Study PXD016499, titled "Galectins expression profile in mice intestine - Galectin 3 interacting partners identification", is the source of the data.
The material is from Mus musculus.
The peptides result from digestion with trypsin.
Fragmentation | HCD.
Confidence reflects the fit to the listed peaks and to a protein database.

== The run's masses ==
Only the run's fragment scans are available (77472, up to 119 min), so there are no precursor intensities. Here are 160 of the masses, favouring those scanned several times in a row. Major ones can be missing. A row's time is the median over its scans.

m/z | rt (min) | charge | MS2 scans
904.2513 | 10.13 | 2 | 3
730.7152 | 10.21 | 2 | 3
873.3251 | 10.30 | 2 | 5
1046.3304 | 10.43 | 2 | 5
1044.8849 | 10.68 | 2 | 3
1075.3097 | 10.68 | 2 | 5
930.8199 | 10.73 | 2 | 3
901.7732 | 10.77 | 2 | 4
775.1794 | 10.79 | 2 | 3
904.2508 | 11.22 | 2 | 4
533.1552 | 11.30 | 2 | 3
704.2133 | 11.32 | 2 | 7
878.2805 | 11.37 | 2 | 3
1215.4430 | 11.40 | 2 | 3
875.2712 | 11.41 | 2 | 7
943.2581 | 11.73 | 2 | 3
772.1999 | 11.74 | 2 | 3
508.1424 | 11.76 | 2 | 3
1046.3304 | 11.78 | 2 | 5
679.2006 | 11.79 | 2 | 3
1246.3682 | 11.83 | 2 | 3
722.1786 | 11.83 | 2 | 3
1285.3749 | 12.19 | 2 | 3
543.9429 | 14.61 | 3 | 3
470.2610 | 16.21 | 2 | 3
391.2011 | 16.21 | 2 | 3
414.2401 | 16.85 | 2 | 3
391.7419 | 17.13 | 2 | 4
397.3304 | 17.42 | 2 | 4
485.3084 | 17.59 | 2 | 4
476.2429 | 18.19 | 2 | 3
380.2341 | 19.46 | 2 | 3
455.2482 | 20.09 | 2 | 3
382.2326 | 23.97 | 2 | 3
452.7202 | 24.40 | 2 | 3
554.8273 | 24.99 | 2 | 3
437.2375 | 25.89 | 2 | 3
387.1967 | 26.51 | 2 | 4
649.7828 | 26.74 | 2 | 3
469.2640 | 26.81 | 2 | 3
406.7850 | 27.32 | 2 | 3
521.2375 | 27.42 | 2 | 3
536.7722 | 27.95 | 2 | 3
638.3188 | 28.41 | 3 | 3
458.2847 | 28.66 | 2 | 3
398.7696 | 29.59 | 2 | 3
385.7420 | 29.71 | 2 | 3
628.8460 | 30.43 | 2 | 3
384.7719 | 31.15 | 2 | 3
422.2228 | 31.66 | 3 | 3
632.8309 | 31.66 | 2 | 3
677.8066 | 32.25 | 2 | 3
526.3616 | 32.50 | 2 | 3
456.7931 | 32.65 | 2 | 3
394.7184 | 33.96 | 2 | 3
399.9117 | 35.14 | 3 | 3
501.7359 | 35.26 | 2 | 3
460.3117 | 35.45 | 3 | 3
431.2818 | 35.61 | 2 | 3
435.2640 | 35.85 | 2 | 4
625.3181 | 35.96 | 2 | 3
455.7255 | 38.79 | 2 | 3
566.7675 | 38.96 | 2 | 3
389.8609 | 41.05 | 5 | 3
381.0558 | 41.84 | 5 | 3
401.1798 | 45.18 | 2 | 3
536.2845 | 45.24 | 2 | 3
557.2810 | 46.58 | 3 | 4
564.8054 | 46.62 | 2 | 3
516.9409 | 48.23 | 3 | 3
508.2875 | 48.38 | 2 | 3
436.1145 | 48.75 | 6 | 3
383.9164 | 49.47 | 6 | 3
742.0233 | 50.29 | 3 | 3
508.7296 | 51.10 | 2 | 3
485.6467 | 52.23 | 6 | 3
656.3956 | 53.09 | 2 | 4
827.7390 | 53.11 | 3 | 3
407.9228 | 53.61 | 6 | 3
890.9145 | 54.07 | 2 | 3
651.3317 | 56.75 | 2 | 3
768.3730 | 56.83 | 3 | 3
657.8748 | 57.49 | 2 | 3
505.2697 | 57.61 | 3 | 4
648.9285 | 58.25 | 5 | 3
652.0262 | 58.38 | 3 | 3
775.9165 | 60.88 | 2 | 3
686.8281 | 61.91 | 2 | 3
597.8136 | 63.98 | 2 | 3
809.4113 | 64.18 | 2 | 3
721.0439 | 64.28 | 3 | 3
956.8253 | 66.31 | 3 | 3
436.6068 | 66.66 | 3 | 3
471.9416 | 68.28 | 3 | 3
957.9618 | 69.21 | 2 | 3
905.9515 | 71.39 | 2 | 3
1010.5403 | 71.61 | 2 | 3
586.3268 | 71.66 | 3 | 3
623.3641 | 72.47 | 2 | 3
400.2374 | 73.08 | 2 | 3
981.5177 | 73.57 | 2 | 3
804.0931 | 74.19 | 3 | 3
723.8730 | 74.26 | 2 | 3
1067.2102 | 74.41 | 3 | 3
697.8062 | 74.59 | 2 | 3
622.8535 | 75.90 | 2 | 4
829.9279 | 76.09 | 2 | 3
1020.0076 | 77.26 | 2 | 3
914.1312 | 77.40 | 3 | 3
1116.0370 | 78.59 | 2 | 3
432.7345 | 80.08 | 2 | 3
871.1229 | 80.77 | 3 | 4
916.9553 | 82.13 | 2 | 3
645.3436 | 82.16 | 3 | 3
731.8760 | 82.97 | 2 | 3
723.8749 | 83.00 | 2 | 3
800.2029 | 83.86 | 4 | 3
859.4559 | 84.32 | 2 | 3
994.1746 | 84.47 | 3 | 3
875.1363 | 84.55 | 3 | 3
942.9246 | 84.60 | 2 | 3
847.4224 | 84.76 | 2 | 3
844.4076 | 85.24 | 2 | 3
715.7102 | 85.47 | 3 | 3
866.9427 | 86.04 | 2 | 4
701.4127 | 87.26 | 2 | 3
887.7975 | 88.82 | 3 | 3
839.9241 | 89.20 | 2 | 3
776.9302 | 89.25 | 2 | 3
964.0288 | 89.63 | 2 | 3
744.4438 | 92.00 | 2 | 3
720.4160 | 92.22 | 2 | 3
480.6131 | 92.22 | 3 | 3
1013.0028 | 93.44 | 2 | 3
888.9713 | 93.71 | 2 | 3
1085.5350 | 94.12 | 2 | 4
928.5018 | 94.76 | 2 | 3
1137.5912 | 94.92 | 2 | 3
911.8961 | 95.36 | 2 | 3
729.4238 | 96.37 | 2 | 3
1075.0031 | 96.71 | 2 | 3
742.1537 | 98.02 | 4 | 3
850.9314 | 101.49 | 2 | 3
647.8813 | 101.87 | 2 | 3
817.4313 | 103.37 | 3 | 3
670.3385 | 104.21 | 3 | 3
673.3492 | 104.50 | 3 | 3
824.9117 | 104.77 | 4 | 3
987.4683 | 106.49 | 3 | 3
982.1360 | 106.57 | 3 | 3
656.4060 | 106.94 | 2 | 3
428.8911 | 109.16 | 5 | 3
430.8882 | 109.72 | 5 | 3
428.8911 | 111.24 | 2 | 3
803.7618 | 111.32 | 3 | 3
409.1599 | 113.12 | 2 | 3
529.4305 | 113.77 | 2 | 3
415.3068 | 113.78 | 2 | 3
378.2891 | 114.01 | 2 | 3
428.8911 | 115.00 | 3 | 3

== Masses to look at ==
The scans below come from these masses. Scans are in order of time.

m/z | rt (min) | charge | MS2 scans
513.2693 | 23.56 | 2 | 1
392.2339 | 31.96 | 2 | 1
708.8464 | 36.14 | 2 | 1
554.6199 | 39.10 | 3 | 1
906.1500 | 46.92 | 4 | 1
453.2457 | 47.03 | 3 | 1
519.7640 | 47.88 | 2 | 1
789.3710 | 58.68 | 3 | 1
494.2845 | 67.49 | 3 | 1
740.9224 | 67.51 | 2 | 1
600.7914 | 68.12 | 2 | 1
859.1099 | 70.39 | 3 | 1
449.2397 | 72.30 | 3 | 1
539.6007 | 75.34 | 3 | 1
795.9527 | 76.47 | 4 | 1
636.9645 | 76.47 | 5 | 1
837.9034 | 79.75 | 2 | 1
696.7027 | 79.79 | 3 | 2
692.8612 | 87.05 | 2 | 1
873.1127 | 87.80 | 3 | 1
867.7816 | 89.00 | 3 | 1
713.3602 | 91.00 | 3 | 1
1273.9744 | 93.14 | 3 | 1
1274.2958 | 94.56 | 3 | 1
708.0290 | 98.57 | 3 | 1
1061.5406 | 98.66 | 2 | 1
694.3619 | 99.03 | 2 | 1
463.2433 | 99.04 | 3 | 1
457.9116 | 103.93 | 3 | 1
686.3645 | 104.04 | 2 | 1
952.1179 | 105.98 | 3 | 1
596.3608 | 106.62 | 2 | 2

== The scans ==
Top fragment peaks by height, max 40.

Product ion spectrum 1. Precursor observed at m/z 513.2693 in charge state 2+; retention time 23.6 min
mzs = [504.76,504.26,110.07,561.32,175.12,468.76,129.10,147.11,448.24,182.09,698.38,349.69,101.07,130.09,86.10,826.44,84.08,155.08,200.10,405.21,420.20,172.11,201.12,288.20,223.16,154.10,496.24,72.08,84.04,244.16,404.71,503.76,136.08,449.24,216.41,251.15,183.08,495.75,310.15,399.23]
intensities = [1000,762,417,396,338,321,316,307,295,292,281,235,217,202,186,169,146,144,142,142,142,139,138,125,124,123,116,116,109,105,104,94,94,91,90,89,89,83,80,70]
Best hit: QAQHLC[+57.0215]LR
Estimated confidence: firm, 99%
Competing matches: -
Peak identities:
175.12  y_1
288.20  y_2
561.32  y_4
698.38  y_5
349.69  y_5++
826.44  y_6
449.24  y_7++
200.10  b_2
405.21  y_6-NH3++
182.09  b_2-H2O
183.08  b_2-NH3
310.15  b_3-H2O
101.07  a_1
172.11  a_2
504.26  precursor-H2O++
504.76  precursor-NH3++
223.16  internal HL-CO
251.15  internal HL
84.04  imm(Q-NH3)
86.10  imm(L/I)
110.07  imm(H)

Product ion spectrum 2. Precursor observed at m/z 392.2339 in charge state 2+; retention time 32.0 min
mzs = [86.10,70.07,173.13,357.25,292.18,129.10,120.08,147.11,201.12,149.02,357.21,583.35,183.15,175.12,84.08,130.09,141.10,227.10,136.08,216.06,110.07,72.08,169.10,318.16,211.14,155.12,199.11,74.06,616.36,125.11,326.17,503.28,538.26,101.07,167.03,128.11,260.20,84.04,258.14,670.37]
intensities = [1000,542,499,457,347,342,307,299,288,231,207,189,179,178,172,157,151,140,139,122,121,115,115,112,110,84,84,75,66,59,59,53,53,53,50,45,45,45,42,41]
Best hit: LSPEPLK
Estimated confidence: firm, 98%
Competing matches: -
Peak identities:
147.11  y_1
260.20  y_2
357.25  y_3
583.35  y_5
292.18  y_5++
670.37  y_6
201.12  b_2
129.10  y_1-H2O
130.09  y_1-NH3
173.13  a_2
183.15  internal PL-CO
199.11  internal PE-CO
211.14  internal PL
227.10  internal PE
70.07  imm(P)
84.04  imm(E-H2O)
84.08  imm(K-NH3)
86.10  imm(L/I)

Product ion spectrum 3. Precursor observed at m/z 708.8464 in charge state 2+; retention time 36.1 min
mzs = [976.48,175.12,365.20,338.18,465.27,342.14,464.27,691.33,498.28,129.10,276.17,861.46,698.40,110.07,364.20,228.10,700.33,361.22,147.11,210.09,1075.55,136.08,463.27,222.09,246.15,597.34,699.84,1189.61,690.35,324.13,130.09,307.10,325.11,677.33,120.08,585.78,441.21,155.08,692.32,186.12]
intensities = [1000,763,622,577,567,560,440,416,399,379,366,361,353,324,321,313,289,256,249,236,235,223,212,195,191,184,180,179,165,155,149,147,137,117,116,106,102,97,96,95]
Best hit: [+42.0106]-ANNVDYTVHSVR
Estimated confidence: fair, 75%
Competing matches: -
Peak identities:
175.12  y_1
361.22  y_3
498.28  y_4
597.34  y_5
698.40  y_6
861.46  y_7
976.48  y_8
1075.55  y_9
228.10  b_2
342.14  b_3
441.21  b_4
210.09  b_2-H2O
324.13  b_3-H2O
325.11  b_3-NH3
699.84  precursor-H2O++
700.33  precursor-NH3++
338.18  internal TVH
110.07  imm(H)
136.08  imm(Y)

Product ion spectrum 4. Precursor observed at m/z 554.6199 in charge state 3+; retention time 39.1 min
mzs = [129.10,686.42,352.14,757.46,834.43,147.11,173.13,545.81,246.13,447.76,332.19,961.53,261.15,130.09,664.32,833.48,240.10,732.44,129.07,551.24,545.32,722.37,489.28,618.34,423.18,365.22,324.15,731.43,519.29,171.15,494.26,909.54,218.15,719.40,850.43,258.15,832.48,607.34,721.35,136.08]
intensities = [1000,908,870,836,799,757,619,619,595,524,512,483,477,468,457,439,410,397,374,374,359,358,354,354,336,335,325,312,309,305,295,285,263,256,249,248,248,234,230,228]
Best hit: TSNRPLMVIHHLDE
Estimated confidence: tentative, 50%
Competing matches: DQLSKQQSEGDSVIK, speculative, 15%
Peak identities under the best match: none made

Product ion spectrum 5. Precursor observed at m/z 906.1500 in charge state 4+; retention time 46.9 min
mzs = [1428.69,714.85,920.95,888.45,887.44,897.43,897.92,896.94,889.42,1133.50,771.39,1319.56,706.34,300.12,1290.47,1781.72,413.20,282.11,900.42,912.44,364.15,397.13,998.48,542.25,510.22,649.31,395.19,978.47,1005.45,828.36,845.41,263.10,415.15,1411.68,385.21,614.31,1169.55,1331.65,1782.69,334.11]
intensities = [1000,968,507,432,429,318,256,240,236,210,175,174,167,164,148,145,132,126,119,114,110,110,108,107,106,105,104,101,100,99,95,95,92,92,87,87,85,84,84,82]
Best hit: DFTKPQQC[+57.0215]GAGEM[+15.9949]AEDPDSIPSTQQPHAAHNQL
Estimated confidence: good, 90%
Competing matches: -
Peak identities:
887.44  y_8
1331.65  y_12
1428.69  y_13
714.85  y_13++
771.39  y_14++
920.95  y_17++
614.31  y_17+++
978.47  y_18++
263.10  b_2
364.15  b_3
845.41  b_7
1005.45  b_8
1133.50  b_10
1319.56  b_12
1781.72  b_16
998.48  y_9-NH3
1411.68  y_13-NH3
706.34  y_13-NH3++
912.44  y_17-NH3++
282.11  internal PDS-H2O
300.12  internal PDS
334.11  internal GEM[+15.9949]
385.21  internal SIPS
413.20  internal PDSI
415.15  internal DPDS
542.25  internal PSTQQ
888.45  y_8 13C

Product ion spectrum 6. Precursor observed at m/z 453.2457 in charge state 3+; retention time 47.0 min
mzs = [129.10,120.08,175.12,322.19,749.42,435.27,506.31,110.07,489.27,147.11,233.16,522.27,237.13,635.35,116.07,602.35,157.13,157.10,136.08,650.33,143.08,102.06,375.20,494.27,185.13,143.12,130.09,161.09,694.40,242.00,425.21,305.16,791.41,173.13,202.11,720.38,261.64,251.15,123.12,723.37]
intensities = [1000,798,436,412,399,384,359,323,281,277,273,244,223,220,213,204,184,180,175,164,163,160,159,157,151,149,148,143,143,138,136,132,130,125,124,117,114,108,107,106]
Best hit: STVHLGQEAIFR
Estimated confidence: firm, 99%
Competing matches: -
Peak identities:
175.12  y_1
322.19  y_2
435.27  y_3
506.31  y_4
635.35  y_5
425.21  b_4
723.37  b_7
305.16  y_2-NH3
161.09  a_2
102.06  imm(E)
110.07  imm(H)
120.08  imm(F)

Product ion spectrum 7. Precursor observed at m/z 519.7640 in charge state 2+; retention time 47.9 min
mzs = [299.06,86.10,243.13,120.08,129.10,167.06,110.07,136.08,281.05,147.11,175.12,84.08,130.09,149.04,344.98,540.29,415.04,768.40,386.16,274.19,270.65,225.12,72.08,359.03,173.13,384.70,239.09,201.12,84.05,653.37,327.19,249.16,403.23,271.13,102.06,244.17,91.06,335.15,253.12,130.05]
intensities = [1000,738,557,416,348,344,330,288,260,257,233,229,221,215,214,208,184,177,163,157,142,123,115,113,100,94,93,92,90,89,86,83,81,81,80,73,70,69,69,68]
Best hit: not identified

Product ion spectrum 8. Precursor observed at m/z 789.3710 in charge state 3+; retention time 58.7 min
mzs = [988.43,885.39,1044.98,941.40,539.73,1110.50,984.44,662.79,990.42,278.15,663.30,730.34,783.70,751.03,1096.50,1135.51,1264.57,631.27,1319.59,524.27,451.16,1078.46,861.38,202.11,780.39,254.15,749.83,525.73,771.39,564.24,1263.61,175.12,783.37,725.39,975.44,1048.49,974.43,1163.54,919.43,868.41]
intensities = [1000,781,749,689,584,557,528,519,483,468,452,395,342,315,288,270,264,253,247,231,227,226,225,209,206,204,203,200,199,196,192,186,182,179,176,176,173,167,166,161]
Best hit: DRTEEVMELTDEQRNELMK
Estimated confidence: firm, 99%
Competing matches: -
Peak identities:
278.15  y_2
524.27  y_8++
1263.61  y_10
751.03  y_18+++
631.27  b_5
730.34  b_6
861.38  b_7
990.42  b_8
1319.59  b_11
988.43  b_16++
1044.98  b_17++
1110.50  b_18++
783.37  precursor-H2O+++
783.70  precursor-H2O+++ 13C

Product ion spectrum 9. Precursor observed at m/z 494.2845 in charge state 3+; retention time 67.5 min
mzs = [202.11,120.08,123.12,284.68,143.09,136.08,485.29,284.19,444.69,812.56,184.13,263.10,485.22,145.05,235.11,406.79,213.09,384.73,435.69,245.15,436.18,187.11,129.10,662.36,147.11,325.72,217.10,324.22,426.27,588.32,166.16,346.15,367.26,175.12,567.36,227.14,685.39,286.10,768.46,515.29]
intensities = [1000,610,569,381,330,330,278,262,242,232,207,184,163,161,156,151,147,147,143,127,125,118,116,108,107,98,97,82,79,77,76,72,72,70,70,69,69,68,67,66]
Best hit: FDVSGYPTIKILK
Estimated confidence: good, 90%
Competing matches: -
Peak identities:
147.11  y_1
812.56  y_7
406.79  y_7++
263.10  b_2
129.10  y_1-H2O
235.11  a_2
120.08  imm(F)
136.08  imm(Y)

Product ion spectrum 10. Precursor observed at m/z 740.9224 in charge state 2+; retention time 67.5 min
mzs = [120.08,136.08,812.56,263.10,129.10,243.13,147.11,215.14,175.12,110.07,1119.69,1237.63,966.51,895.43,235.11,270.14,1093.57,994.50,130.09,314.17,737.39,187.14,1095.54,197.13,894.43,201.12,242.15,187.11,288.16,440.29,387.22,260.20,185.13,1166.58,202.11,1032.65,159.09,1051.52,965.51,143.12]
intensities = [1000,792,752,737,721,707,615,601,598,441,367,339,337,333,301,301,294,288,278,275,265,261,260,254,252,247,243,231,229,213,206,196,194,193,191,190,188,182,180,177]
Same neutral mass as scan 9, in a different charge state and at about the same time. Recurring here: that scan's b_2, y_1 and y_7.
Best hit: FDVSGYPTIKILK
Estimated confidence: firm, 99%
Competing matches: -
Peak identities:
147.11  y_1
260.20  y_2
812.56  y_7
1032.65  y_9
263.10  b_2
129.10  y_1-H2O
130.09  y_1-NH3
235.11  a_2
440.29  internal PTIK
120.08  imm(F)
136.08  imm(Y)

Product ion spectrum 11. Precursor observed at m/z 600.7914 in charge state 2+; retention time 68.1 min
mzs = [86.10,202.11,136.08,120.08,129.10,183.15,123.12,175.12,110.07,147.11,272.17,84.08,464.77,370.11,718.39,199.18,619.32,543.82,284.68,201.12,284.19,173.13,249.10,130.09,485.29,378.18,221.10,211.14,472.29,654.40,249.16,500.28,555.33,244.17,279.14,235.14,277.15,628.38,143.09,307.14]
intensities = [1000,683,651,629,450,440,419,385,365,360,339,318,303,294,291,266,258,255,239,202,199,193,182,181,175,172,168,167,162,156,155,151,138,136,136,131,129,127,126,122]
Best hit: C[+39.9949]EPIVM[+15.9949]TVPR
Estimated confidence: fair, 75%
Competing matches: -
Peak identities:
175.12  y_1
272.17  y_2
472.29  y_4
619.32  y_5
718.39  y_6
464.77  y_8++
370.11  b_3
555.33  y_5-CH4SO
86.10  imm(L/I)

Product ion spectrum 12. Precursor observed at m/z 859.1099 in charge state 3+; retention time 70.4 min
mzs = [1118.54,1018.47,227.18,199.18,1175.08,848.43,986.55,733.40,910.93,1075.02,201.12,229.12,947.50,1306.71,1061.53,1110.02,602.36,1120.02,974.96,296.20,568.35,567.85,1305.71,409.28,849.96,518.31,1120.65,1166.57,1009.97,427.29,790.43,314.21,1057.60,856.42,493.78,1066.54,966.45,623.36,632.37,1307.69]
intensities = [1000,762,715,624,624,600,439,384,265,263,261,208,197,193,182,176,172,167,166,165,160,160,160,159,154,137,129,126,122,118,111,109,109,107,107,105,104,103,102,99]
Best hit: LLISLSQGNRDESTNVDMSLVQR
Estimated confidence: firm, 99%
Competing matches: -
Peak identities:
602.36  y_5
733.40  y_6
848.43  y_7
947.50  y_8
1061.53  y_9
910.93  y_16++
974.96  y_17++
1018.47  y_18++
1075.02  y_19++
1118.54  y_20++
1175.08  y_21++
227.18  b_2
427.29  b_4
966.45  y_17-NH3++
1009.97  y_18-NH3++
1110.02  y_20-NH3++
1166.57  y_21-NH3++
409.28  b_4-H2O
199.18  a_2
201.12  internal IS
296.20  internal LIS-H2O
314.21  internal LIS

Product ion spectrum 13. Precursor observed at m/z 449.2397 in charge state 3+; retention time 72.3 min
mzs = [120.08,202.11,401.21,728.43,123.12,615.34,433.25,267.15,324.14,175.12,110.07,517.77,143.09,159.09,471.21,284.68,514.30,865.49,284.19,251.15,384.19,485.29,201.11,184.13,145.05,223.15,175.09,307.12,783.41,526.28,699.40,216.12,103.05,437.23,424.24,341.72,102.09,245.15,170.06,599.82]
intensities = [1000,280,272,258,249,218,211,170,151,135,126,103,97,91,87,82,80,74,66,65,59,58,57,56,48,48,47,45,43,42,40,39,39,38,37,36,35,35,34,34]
Best hit: FFWHLTLPER
Estimated confidence: firm, 99%
Competing matches: -
Peak identities:
175.12  y_1
401.21  y_3
201.11  y_3++
514.30  y_4
615.34  y_5
728.43  y_6
865.49  y_7
433.25  y_7++
526.28  y_8++
599.82  y_9++
384.19  y_3-NH3
424.24  y_7-H2O++
517.77  y_8-NH3++
267.15  a_2
223.15  internal HL-CO
251.15  internal HL
324.14  internal WH
437.23  internal WHL
471.21  internal FWH
110.07  imm(H)
120.08  imm(F)
159.09  imm(W)

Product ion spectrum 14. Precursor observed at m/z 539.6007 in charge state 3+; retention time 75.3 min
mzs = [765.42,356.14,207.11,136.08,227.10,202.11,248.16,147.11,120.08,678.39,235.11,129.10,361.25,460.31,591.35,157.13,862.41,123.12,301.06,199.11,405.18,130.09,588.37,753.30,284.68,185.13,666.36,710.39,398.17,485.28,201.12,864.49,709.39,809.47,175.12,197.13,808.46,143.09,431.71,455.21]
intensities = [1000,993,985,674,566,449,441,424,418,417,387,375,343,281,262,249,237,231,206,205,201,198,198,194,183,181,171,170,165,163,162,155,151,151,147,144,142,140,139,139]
Best hit: SFYPEEVSSMVLTK
Estimated confidence: firm, 99%
Competing matches: -
Peak identities:
147.11  y_1
248.16  y_2
361.25  y_3
460.31  y_4
591.35  y_5
678.39  y_6
765.42  y_7
864.49  y_8
235.11  b_2
398.17  b_3
753.30  b_6
129.10  y_1-H2O
130.09  y_1-NH3
207.11  a_2
199.11  internal PE-CO
227.10  internal PE
356.14  internal PEE
405.18  internal VSSM
455.21  internal PEEV
120.08  imm(F)
136.08  imm(Y)

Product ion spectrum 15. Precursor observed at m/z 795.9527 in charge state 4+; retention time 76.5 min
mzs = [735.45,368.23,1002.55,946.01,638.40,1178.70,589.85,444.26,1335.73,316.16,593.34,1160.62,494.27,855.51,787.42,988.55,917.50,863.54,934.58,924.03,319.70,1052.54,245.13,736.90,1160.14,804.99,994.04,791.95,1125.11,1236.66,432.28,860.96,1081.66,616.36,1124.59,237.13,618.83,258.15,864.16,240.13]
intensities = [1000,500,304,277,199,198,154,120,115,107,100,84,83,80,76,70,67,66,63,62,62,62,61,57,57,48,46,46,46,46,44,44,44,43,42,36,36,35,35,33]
Best hit: unknown

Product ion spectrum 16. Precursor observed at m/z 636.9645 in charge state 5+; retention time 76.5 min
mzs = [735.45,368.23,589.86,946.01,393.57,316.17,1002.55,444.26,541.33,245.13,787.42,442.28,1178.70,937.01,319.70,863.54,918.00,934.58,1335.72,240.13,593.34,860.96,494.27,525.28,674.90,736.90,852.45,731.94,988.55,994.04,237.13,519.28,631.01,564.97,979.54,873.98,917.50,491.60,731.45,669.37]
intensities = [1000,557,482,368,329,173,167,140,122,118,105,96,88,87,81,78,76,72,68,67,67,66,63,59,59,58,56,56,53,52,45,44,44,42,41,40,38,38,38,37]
Best hit: no confident match

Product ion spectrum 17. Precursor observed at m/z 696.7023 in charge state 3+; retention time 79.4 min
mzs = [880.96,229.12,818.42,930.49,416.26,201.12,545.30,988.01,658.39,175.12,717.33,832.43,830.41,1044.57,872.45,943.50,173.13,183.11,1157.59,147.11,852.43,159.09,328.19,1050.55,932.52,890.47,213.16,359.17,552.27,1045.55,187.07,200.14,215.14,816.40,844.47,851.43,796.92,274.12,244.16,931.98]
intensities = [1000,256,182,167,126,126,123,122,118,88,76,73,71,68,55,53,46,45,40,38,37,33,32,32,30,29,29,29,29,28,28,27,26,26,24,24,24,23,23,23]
Best hit: IDVPANRYDLLC[+57.0215]LEGLAR
Estimated confidence: firm, 99%
Competing matches: -
Peak identities:
175.12  y_1
416.26  y_4
545.30  y_5
658.39  y_6
818.42  y_7
796.92  y_13++
832.43  y_14++
880.96  y_15++
930.49  y_16++
988.01  y_17++
229.12  b_2
328.19  b_3
1157.59  b_10
872.45  y_15-NH3++
201.12  a_2
187.07  internal EG
274.12  internal LC[+57.0215]
717.33  internal PANRYD

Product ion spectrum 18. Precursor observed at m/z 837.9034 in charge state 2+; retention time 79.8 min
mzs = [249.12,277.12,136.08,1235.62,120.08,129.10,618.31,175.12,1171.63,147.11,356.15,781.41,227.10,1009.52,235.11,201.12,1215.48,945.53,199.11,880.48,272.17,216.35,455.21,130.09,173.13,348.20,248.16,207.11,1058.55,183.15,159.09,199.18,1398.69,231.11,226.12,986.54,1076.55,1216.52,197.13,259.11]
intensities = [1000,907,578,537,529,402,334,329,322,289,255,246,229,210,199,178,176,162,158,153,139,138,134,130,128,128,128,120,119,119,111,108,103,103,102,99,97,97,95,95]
Best hit: [+42.0106]-SFYPEEVSSM[+15.9949]VLTK
Estimated confidence: fair, 80%
Competing matches: -
Peak identities:
147.11  y_1
248.16  y_2
781.41  y_7
880.48  y_8
1009.52  y_9
1235.62  y_11
618.31  y_11++
1398.69  y_12
277.12  b_2
1215.48  b_10
129.10  y_1-H2O
130.09  y_1-NH3
945.53  y_9-CH4SO
1171.63  y_11-CH4SO
259.11  b_2-H2O
249.12  a_2
199.11  internal PE-CO
227.10  internal PE
356.15  internal PEE
455.21  internal PEEV
120.08  imm(F)
136.08  imm(Y)

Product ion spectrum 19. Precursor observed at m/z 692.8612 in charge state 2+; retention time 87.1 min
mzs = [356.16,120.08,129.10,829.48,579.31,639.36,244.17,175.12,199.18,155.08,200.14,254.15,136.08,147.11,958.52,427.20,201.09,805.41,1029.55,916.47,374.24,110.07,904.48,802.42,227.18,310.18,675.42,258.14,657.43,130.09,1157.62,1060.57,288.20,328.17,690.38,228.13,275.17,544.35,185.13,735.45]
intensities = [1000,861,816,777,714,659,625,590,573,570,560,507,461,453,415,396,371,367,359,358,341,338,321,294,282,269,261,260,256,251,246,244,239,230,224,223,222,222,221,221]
Best hit: C[+39.9949]VIAEGDLGIVQK
Estimated confidence: fair, 70%
Competing matches: -
Peak identities:
147.11  y_1
275.17  y_2
374.24  y_3
544.35  y_5
657.43  y_6
829.48  y_8
958.52  y_9
1029.55  y_10
356.16  b_3
427.20  b_4
129.10  y_1-H2O
130.09  y_1-NH3
258.14  y_2-NH3
328.17  a_3

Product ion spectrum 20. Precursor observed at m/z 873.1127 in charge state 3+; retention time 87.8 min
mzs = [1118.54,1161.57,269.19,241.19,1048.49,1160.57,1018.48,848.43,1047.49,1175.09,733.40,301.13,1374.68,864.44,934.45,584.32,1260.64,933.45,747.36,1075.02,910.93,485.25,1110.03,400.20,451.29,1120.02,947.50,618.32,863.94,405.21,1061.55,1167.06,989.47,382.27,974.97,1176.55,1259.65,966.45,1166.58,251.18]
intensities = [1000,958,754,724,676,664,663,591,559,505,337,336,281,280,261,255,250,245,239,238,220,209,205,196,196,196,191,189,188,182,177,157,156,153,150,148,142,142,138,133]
Against scan 12, the neutral mass is about 42.01 Da heavier. Recurring here: scan 12's y_8, y_9, y_16++, y_17++, y_18++, y_19++, y_20++ and y_21++. Moved by the same mass: that scan's b_2 to 269.19.
Best hit: [+42.0106]-LLISLSQGNRDESTNVDMSLVQR
Estimated confidence: fair, 70%
Competing matches: -
Peak identities:
733.40  y_6
848.43  y_7
947.50  y_8
1061.55  y_9
747.36  y_13++
910.93  y_16++
974.97  y_17++
1018.48  y_18++
1075.02  y_19++
1118.54  y_20++
1175.09  y_21++
269.19  b_2
382.27  b_3
966.45  y_17-NH3++
1110.03  y_20-NH3++
1166.58  y_21-NH3++
251.18  b_2-H2O
451.29  b_4-H2O
934.45  b_17-NH3++
241.19  a_2

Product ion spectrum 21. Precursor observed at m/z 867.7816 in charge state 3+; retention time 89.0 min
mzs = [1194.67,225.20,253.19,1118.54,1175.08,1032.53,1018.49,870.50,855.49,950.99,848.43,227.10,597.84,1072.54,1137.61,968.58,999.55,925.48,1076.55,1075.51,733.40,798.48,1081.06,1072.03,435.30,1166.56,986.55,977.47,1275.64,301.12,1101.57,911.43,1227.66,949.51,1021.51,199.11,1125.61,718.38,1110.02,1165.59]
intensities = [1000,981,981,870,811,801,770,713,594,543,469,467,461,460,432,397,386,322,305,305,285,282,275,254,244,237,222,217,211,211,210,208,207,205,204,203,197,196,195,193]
Best hit: [+26.0157]-LLISLSQGNRDESTNVDMSLVQR
Estimated confidence: speculative, 25%
Competing matches: -
Peak identities:
733.40  y_6
848.43  y_7
1018.49  y_18++
1118.54  y_20++
1175.08  y_21++
253.19  b_2
1110.02  y_20-NH3++
1166.56  y_21-NH3++
435.30  b_4-H2O
225.20  a_2

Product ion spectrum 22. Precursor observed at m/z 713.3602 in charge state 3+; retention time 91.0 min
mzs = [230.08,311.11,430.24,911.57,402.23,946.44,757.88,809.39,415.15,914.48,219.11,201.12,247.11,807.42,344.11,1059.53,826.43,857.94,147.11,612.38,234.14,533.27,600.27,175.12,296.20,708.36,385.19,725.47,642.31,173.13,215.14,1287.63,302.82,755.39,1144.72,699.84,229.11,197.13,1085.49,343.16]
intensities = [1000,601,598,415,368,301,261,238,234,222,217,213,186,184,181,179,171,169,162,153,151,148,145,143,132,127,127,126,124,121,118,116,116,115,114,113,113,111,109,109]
Best hit: YM[+15.9949]LTVVQDILHFEMPASK
Estimated confidence: firm, 99%
Competing matches: -
Peak identities:
147.11  y_1
234.14  y_2
402.23  y_4
533.27  y_5
809.39  y_7
946.44  y_8
1059.53  y_9
1287.63  y_11
708.36  y_12++
757.88  y_13++
807.42  y_14++
857.94  y_15++
914.48  y_16++
311.11  b_2
699.84  y_12-NH3++
247.11  b_2-CH4SO
343.16  internal VQD

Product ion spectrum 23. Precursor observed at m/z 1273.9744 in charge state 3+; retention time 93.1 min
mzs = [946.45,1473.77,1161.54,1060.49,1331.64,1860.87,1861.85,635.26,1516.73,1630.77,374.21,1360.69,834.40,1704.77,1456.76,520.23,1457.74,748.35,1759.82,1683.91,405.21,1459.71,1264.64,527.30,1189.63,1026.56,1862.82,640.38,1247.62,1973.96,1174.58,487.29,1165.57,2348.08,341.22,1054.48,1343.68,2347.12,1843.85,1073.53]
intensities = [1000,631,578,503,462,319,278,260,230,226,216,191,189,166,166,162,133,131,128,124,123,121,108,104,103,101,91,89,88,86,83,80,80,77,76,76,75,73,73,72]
Best hit: LLNWIKEEYGNIPIYITENGQGLTNPTLDDTER
Estimated confidence: firm, 99%
Competing matches: -
Peak identities:
405.21  y_3
520.23  y_4
635.26  y_5
748.35  y_6
946.45  y_8
1060.49  y_9
1161.54  y_10
1331.64  y_12
1459.71  y_13
1516.73  y_14
1630.77  y_15
1759.82  y_16
1860.87  y_17
1973.96  y_18
2347.12  y_21
341.22  b_3
527.30  b_4
640.38  b_5
1026.56  b_8
1189.63  b_9
1360.69  b_11
1473.77  b_12
1683.91  b_14
1165.57  y_21-NH3++
1456.76  b_12-NH3
1264.64  b_22-H2O++
374.21  internal PIY
487.29  internal IPIY

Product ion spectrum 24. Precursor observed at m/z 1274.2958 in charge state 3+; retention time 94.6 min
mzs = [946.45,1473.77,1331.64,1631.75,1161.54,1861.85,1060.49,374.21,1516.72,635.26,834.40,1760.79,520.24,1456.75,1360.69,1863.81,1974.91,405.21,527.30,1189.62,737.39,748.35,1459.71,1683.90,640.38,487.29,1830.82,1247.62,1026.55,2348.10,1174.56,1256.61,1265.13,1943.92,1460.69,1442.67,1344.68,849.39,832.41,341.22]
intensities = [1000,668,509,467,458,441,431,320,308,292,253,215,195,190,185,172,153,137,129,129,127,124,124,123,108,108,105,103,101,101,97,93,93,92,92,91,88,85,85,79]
Relative to scan 23, this peptide measures about 0.96 Da heavier. The peaks in common include scan 23's y_5, y_6, y_8, y_9, y_10, y_12, y_13 and y_14. Shifted by that mass: that scan's y_15 to 1631.75, y_16 to 1760.79, y_17 to 1861.85, y_18 to 1974.91, y_21 to 2348.10.
Best hit: LLNWIKEEYGNIPIYITEN[+0.9840]GQGLTNPTLDDTER
Estimated confidence: good, 90%
Competing matches: -
Peak identities:
405.21  y_3
520.24  y_4
635.26  y_5
748.35  y_6
849.39  y_7
946.45  y_8
1060.49  y_9
1161.54  y_10
1331.64  y_12
1459.71  y_13
1516.72  y_14
1631.75  y_15
1760.79  y_16
1861.85  y_17
1974.91  y_18
2348.10  y_21
1174.56  y_21++
341.22  b_3
527.30  b_4
640.38  b_5
1026.55  b_8
1189.62  b_9
1360.69  b_11
1473.77  b_12
737.39  b_12++
1683.90  b_14
1256.61  y_11-H2O
1442.67  y_13-NH3
1456.75  b_12-NH3
1265.13  b_22-H2O++
374.21  internal PIY
487.29  internal IPIY

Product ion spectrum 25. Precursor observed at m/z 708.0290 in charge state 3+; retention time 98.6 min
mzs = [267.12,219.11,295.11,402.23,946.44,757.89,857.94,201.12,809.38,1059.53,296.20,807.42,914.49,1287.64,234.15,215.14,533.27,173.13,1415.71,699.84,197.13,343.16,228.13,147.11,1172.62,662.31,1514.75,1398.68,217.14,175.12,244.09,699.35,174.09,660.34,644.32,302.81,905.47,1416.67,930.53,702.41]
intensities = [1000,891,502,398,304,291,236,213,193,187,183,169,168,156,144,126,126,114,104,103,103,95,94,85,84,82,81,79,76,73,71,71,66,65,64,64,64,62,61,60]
Against scan 22, this peptide measures about 15.99 Da lighter. Shared peaks include scan 22's y_7, y_8, y_9, y_11, y_13++, y_14++, y_15++ and y_16++. Moved by the same mass: that scan's b_2 to 295.11.
Best hit: YMLTVVQDILHFEMPASK
Estimated confidence: firm, 99%
Competing matches: -
Peak identities:
147.11  y_1
234.15  y_2
402.23  y_4
533.27  y_5
662.31  y_6
809.38  y_7
946.44  y_8
1059.53  y_9
1172.62  y_10
1287.64  y_11
644.32  y_11++
1415.71  y_12
1514.75  y_13
757.89  y_13++
807.42  y_14++
857.94  y_15++
914.49  y_16++
295.11  b_2
1398.68  y_12-NH3
699.35  y_12-H2O++
699.84  y_12-NH3++
267.12  a_2
173.13  internal TV-CO
197.13  internal LT-H2O
201.12  internal TV
215.14  internal LT
228.13  internal VQ
244.09  internal QD
343.16  internal VQD

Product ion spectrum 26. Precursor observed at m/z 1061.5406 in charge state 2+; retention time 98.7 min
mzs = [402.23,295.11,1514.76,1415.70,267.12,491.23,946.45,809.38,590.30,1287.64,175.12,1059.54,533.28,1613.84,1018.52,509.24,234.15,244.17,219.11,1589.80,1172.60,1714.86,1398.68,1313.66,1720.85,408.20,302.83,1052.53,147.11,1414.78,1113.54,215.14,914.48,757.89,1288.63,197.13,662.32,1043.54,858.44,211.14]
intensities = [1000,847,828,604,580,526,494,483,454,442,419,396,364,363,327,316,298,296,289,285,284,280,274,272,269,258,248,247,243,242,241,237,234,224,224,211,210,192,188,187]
Same neutral mass as scan 25, in a different charge state and at about the same time. The peaks in common include that scan's y_8, y_9, y_10, y_11, y_12, y_13, y_13++ and y_16++.
Best hit: YMLTVVQDILHFEMPASK
Estimated confidence: firm, 99%
Competing matches: -
Peak identities:
147.11  y_1
234.15  y_2
402.23  y_4
533.28  y_5
662.32  y_6
809.38  y_7
946.45  y_8
1059.54  y_9
1172.60  y_10
1287.64  y_11
1415.70  y_12
1514.76  y_13
757.89  y_13++
1613.84  y_14
1714.86  y_15
914.48  y_16++
295.11  b_2
408.20  b_3
509.24  b_4
1589.80  b_13
1720.85  b_14
1398.68  y_12-NH3
491.23  b_4-H2O
590.30  b_5-H2O
267.12  a_2
1052.53  precursor-H2O++
197.13  internal LT-H2O
215.14  internal LT

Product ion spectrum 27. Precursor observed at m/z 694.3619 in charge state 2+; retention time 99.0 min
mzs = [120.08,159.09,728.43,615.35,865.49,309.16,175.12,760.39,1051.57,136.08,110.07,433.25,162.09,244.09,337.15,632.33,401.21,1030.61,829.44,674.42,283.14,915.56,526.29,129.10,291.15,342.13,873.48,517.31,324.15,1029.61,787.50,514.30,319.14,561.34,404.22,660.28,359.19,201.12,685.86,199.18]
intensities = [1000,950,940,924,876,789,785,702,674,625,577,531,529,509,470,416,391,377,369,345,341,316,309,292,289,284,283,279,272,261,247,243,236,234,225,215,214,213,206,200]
Against scan 13, the neutral mass is about 42.01 Da heavier. Recurring here: scan 13's y_1, y_3, y_4, y_5, y_6, y_7, y_7++ and y_8++.
Best hit: [+42.0106]-FFWHLTLPER
Estimated confidence: fair, 80%
Competing matches: -
Peak identities:
175.12  y_1
401.21  y_3
514.30  y_4
615.35  y_5
728.43  y_6
865.49  y_7
433.25  y_7++
1051.57  y_8
526.29  y_8++
337.15  b_2
319.14  b_2-H2O
162.09  a_1
309.16  a_2
324.15  internal WH
110.07  imm(H)
120.08  imm(F)
159.09  imm(W)

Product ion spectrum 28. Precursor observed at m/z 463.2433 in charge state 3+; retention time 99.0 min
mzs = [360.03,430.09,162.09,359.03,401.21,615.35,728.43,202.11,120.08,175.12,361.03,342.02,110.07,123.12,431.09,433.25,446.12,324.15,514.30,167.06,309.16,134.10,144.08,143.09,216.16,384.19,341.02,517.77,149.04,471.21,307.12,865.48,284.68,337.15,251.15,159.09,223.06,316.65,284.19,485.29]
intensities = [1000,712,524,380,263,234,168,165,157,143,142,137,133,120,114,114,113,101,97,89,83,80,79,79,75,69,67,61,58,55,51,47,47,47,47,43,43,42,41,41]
Compared with scan 13, the neutral mass is about 42.01 Da heavier. The peaks in common include scan 13's y_1, y_3, y_4, y_5, y_6, y_7 and y_7++.
Best hit: [+42.0106]-FFWHLTLPER
Estimated confidence: good, 85%
Competing matches: -
Peak identities:
175.12  y_1
401.21  y_3
514.30  y_4
615.35  y_5
728.43  y_6
865.48  y_7
433.25  y_7++
337.15  b_2
384.19  y_3-NH3
517.77  y_8-NH3++
162.09  a_1
309.16  a_2
471.21  internal FWH
110.07  imm(H)
120.08  imm(F)
159.09  imm(W)

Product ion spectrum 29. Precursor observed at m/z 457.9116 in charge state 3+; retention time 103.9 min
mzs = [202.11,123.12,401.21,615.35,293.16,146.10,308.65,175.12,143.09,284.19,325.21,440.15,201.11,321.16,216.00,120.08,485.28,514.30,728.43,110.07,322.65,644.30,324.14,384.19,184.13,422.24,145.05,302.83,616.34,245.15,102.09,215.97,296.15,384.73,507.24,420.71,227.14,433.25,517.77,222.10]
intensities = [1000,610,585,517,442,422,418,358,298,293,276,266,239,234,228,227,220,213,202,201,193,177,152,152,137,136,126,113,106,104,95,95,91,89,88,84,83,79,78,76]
Relative to scan 13, this peptide measures about 26.02 Da heavier. Recurring here: that scan's y_1, y_3, y_3++, y_4, y_5, y_6 and y_7++.
Best hit: [+26.0157]-FFWHLTLPER
Estimated confidence: good, 85%
Competing matches: -
Peak identities:
175.12  y_1
401.21  y_3
201.11  y_3++
514.30  y_4
615.35  y_5
728.43  y_6
433.25  y_7++
321.16  b_2
507.24  b_3
644.30  b_4
322.65  b_4++
384.19  y_3-NH3
517.77  y_8-NH3++
420.71  b_6-H2O++
146.10  a_1
293.16  a_2
296.15  internal WH-CO
324.14  internal WH
110.07  imm(H)
120.08  imm(F)

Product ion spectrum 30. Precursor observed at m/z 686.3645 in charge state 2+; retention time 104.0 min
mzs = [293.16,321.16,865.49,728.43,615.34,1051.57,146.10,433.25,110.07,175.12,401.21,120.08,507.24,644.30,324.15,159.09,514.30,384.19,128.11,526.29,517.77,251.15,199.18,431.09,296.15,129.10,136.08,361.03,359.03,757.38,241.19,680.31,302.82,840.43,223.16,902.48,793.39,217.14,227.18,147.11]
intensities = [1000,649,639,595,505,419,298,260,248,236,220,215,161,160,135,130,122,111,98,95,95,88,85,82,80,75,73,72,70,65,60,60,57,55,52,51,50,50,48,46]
The same neutral mass as scan 29, at another charge and at about the same time. Recurring here: scan 29's b_3, b_4, y_1, y_3, y_4, y_5, y_6 and y_7++.
Best hit: [+26.0157]-FFWHLTLPER
Estimated confidence: good, 90%
Competing matches: -
Peak identities:
175.12  y_1
401.21  y_3
514.30  y_4
615.34  y_5
728.43  y_6
865.49  y_7
433.25  y_7++
1051.57  y_8
526.29  y_8++
321.16  b_2
507.24  b_3
644.30  b_4
757.38  b_5
384.19  y_3-NH3
517.77  y_8-NH3++
146.10  a_1
293.16  a_2
223.16  internal HL-CO
251.15  internal HL
296.15  internal WH-CO
324.15  internal WH
110.07  imm(H)
120.08  imm(F)
159.09  imm(W)

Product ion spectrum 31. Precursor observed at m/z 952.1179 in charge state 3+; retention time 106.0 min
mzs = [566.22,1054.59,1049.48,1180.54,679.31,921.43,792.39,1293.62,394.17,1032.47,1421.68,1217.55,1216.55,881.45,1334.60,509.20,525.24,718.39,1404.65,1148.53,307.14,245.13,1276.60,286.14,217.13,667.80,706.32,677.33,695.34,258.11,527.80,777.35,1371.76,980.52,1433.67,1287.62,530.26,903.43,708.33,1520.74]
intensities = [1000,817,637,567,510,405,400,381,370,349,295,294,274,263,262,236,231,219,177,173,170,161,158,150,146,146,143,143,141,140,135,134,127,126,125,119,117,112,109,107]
Best hit: ADVPFFGQEASNAVQLMQELLGDSC[+57.0215]K
Estimated confidence: firm, 99%
Competing matches: -
Peak identities:
307.14  y_2
394.17  y_3
509.20  y_4
566.22  y_5
679.31  y_6
792.39  y_7
921.43  y_8
1049.48  y_9
1180.54  y_10
1293.62  y_11
1421.68  y_12
1520.74  y_13
286.14  b_3
530.26  b_5
677.33  b_6
1334.60  b_13
1433.67  b_14
903.43  y_8-H2O
1032.47  y_9-NH3
1276.60  y_11-NH3
1404.65  y_12-NH3
217.13  internal PF-CO
245.13  internal PF
258.11  internal QE
706.32  internal PFFGQE

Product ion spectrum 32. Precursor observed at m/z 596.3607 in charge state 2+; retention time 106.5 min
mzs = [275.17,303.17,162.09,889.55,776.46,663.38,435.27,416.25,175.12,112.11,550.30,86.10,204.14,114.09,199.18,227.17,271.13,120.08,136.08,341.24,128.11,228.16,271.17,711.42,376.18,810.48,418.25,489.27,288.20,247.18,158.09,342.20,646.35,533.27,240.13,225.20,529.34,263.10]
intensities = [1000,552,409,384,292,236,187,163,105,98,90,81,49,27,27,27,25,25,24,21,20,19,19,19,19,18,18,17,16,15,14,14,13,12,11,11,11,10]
Best hit: [+26.0157]-LYLILDFLR
Estimated confidence: good, 85%
Competing matches: -
Peak identities:
175.12  y_1
288.20  y_2
435.27  y_3
550.30  y_4
663.38  y_5
776.46  y_6
889.55  y_7
303.17  b_2
416.25  b_3
529.34  b_4
158.09  y_1-NH3
271.17  y_2-NH3
418.25  y_3-NH3
533.27  y_4-NH3
646.35  y_5-NH3
112.11  a_1
275.17  a_2
199.18  internal LI-CO
227.17  internal LI
263.10  internal DF
342.20  internal ILD
376.18  internal LDF
489.27  internal ILDF
86.10  imm(L/I)
120.08  imm(F)
136.08  imm(Y)

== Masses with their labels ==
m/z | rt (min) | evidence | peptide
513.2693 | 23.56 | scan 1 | QAQHLC[+57.0215]LR
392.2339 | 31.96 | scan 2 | LSPEPLK
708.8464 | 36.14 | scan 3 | [+42.0106]-ANNVDYTVHSVR (uncertain)
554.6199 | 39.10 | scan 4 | TSNRPLMVIHHLDE (only a guess)
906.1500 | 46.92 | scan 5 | DFTKPQQC[+57.0215]GAGEM[+15.9949]AEDPDSIPSTQQPHAAHNQL
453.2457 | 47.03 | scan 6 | STVHLGQEAIFR
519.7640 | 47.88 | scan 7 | unlabelled
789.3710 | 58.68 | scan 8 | DRTEEVMELTDEQRNELMK
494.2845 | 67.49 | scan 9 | FDVSGYPTIKILK
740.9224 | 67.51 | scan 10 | FDVSGYPTIKILK
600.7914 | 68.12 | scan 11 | C[+39.9949]EPIVM[+15.9949]TVPR (uncertain)
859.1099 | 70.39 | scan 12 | LLISLSQGNRDESTNVDMSLVQR
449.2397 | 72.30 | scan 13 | FFWHLTLPER
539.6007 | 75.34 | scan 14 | SFYPEEVSSMVLTK
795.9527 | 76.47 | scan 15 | unlabelled
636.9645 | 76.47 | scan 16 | unlabelled
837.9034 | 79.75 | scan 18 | [+42.0106]-SFYPEEVSSM[+15.9949]VLTK (uncertain)
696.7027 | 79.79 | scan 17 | IDVPANRYDLLC[+57.0215]LEGLAR
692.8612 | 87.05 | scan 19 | C[+39.9949]VIAEGDLGIVQK (uncertain)
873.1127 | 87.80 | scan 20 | [+42.0106]-LLISLSQGNRDESTNVDMSLVQR (uncertain)
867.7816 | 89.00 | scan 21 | [+26.0157]-LLISLSQGNRDESTNVDMSLVQR (only a guess)
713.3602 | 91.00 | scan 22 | YM[+15.9949]LTVVQDILHFEMPASK
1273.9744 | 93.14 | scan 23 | LLNWIKEEYGNIPIYITENGQGLTNPTLDDTER
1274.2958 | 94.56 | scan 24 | LLNWIKEEYGNIPIYITEN[+0.9840]GQGLTNPTLDDTER
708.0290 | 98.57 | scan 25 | YMLTVVQDILHFEMPASK
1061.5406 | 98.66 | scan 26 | YMLTVVQDILHFEMPASK
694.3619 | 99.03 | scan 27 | [+42.0106]-FFWHLTLPER (uncertain)
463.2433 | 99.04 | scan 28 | [+42.0106]-FFWHLTLPER
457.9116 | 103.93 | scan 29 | [+26.0157]-FFWHLTLPER
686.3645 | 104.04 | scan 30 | [+26.0157]-FFWHLTLPER
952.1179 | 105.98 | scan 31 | ADVPFFGQEASNAVQLMQELLGDSC[+57.0215]K
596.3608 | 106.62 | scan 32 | [+26.0157]-LYLILDFLR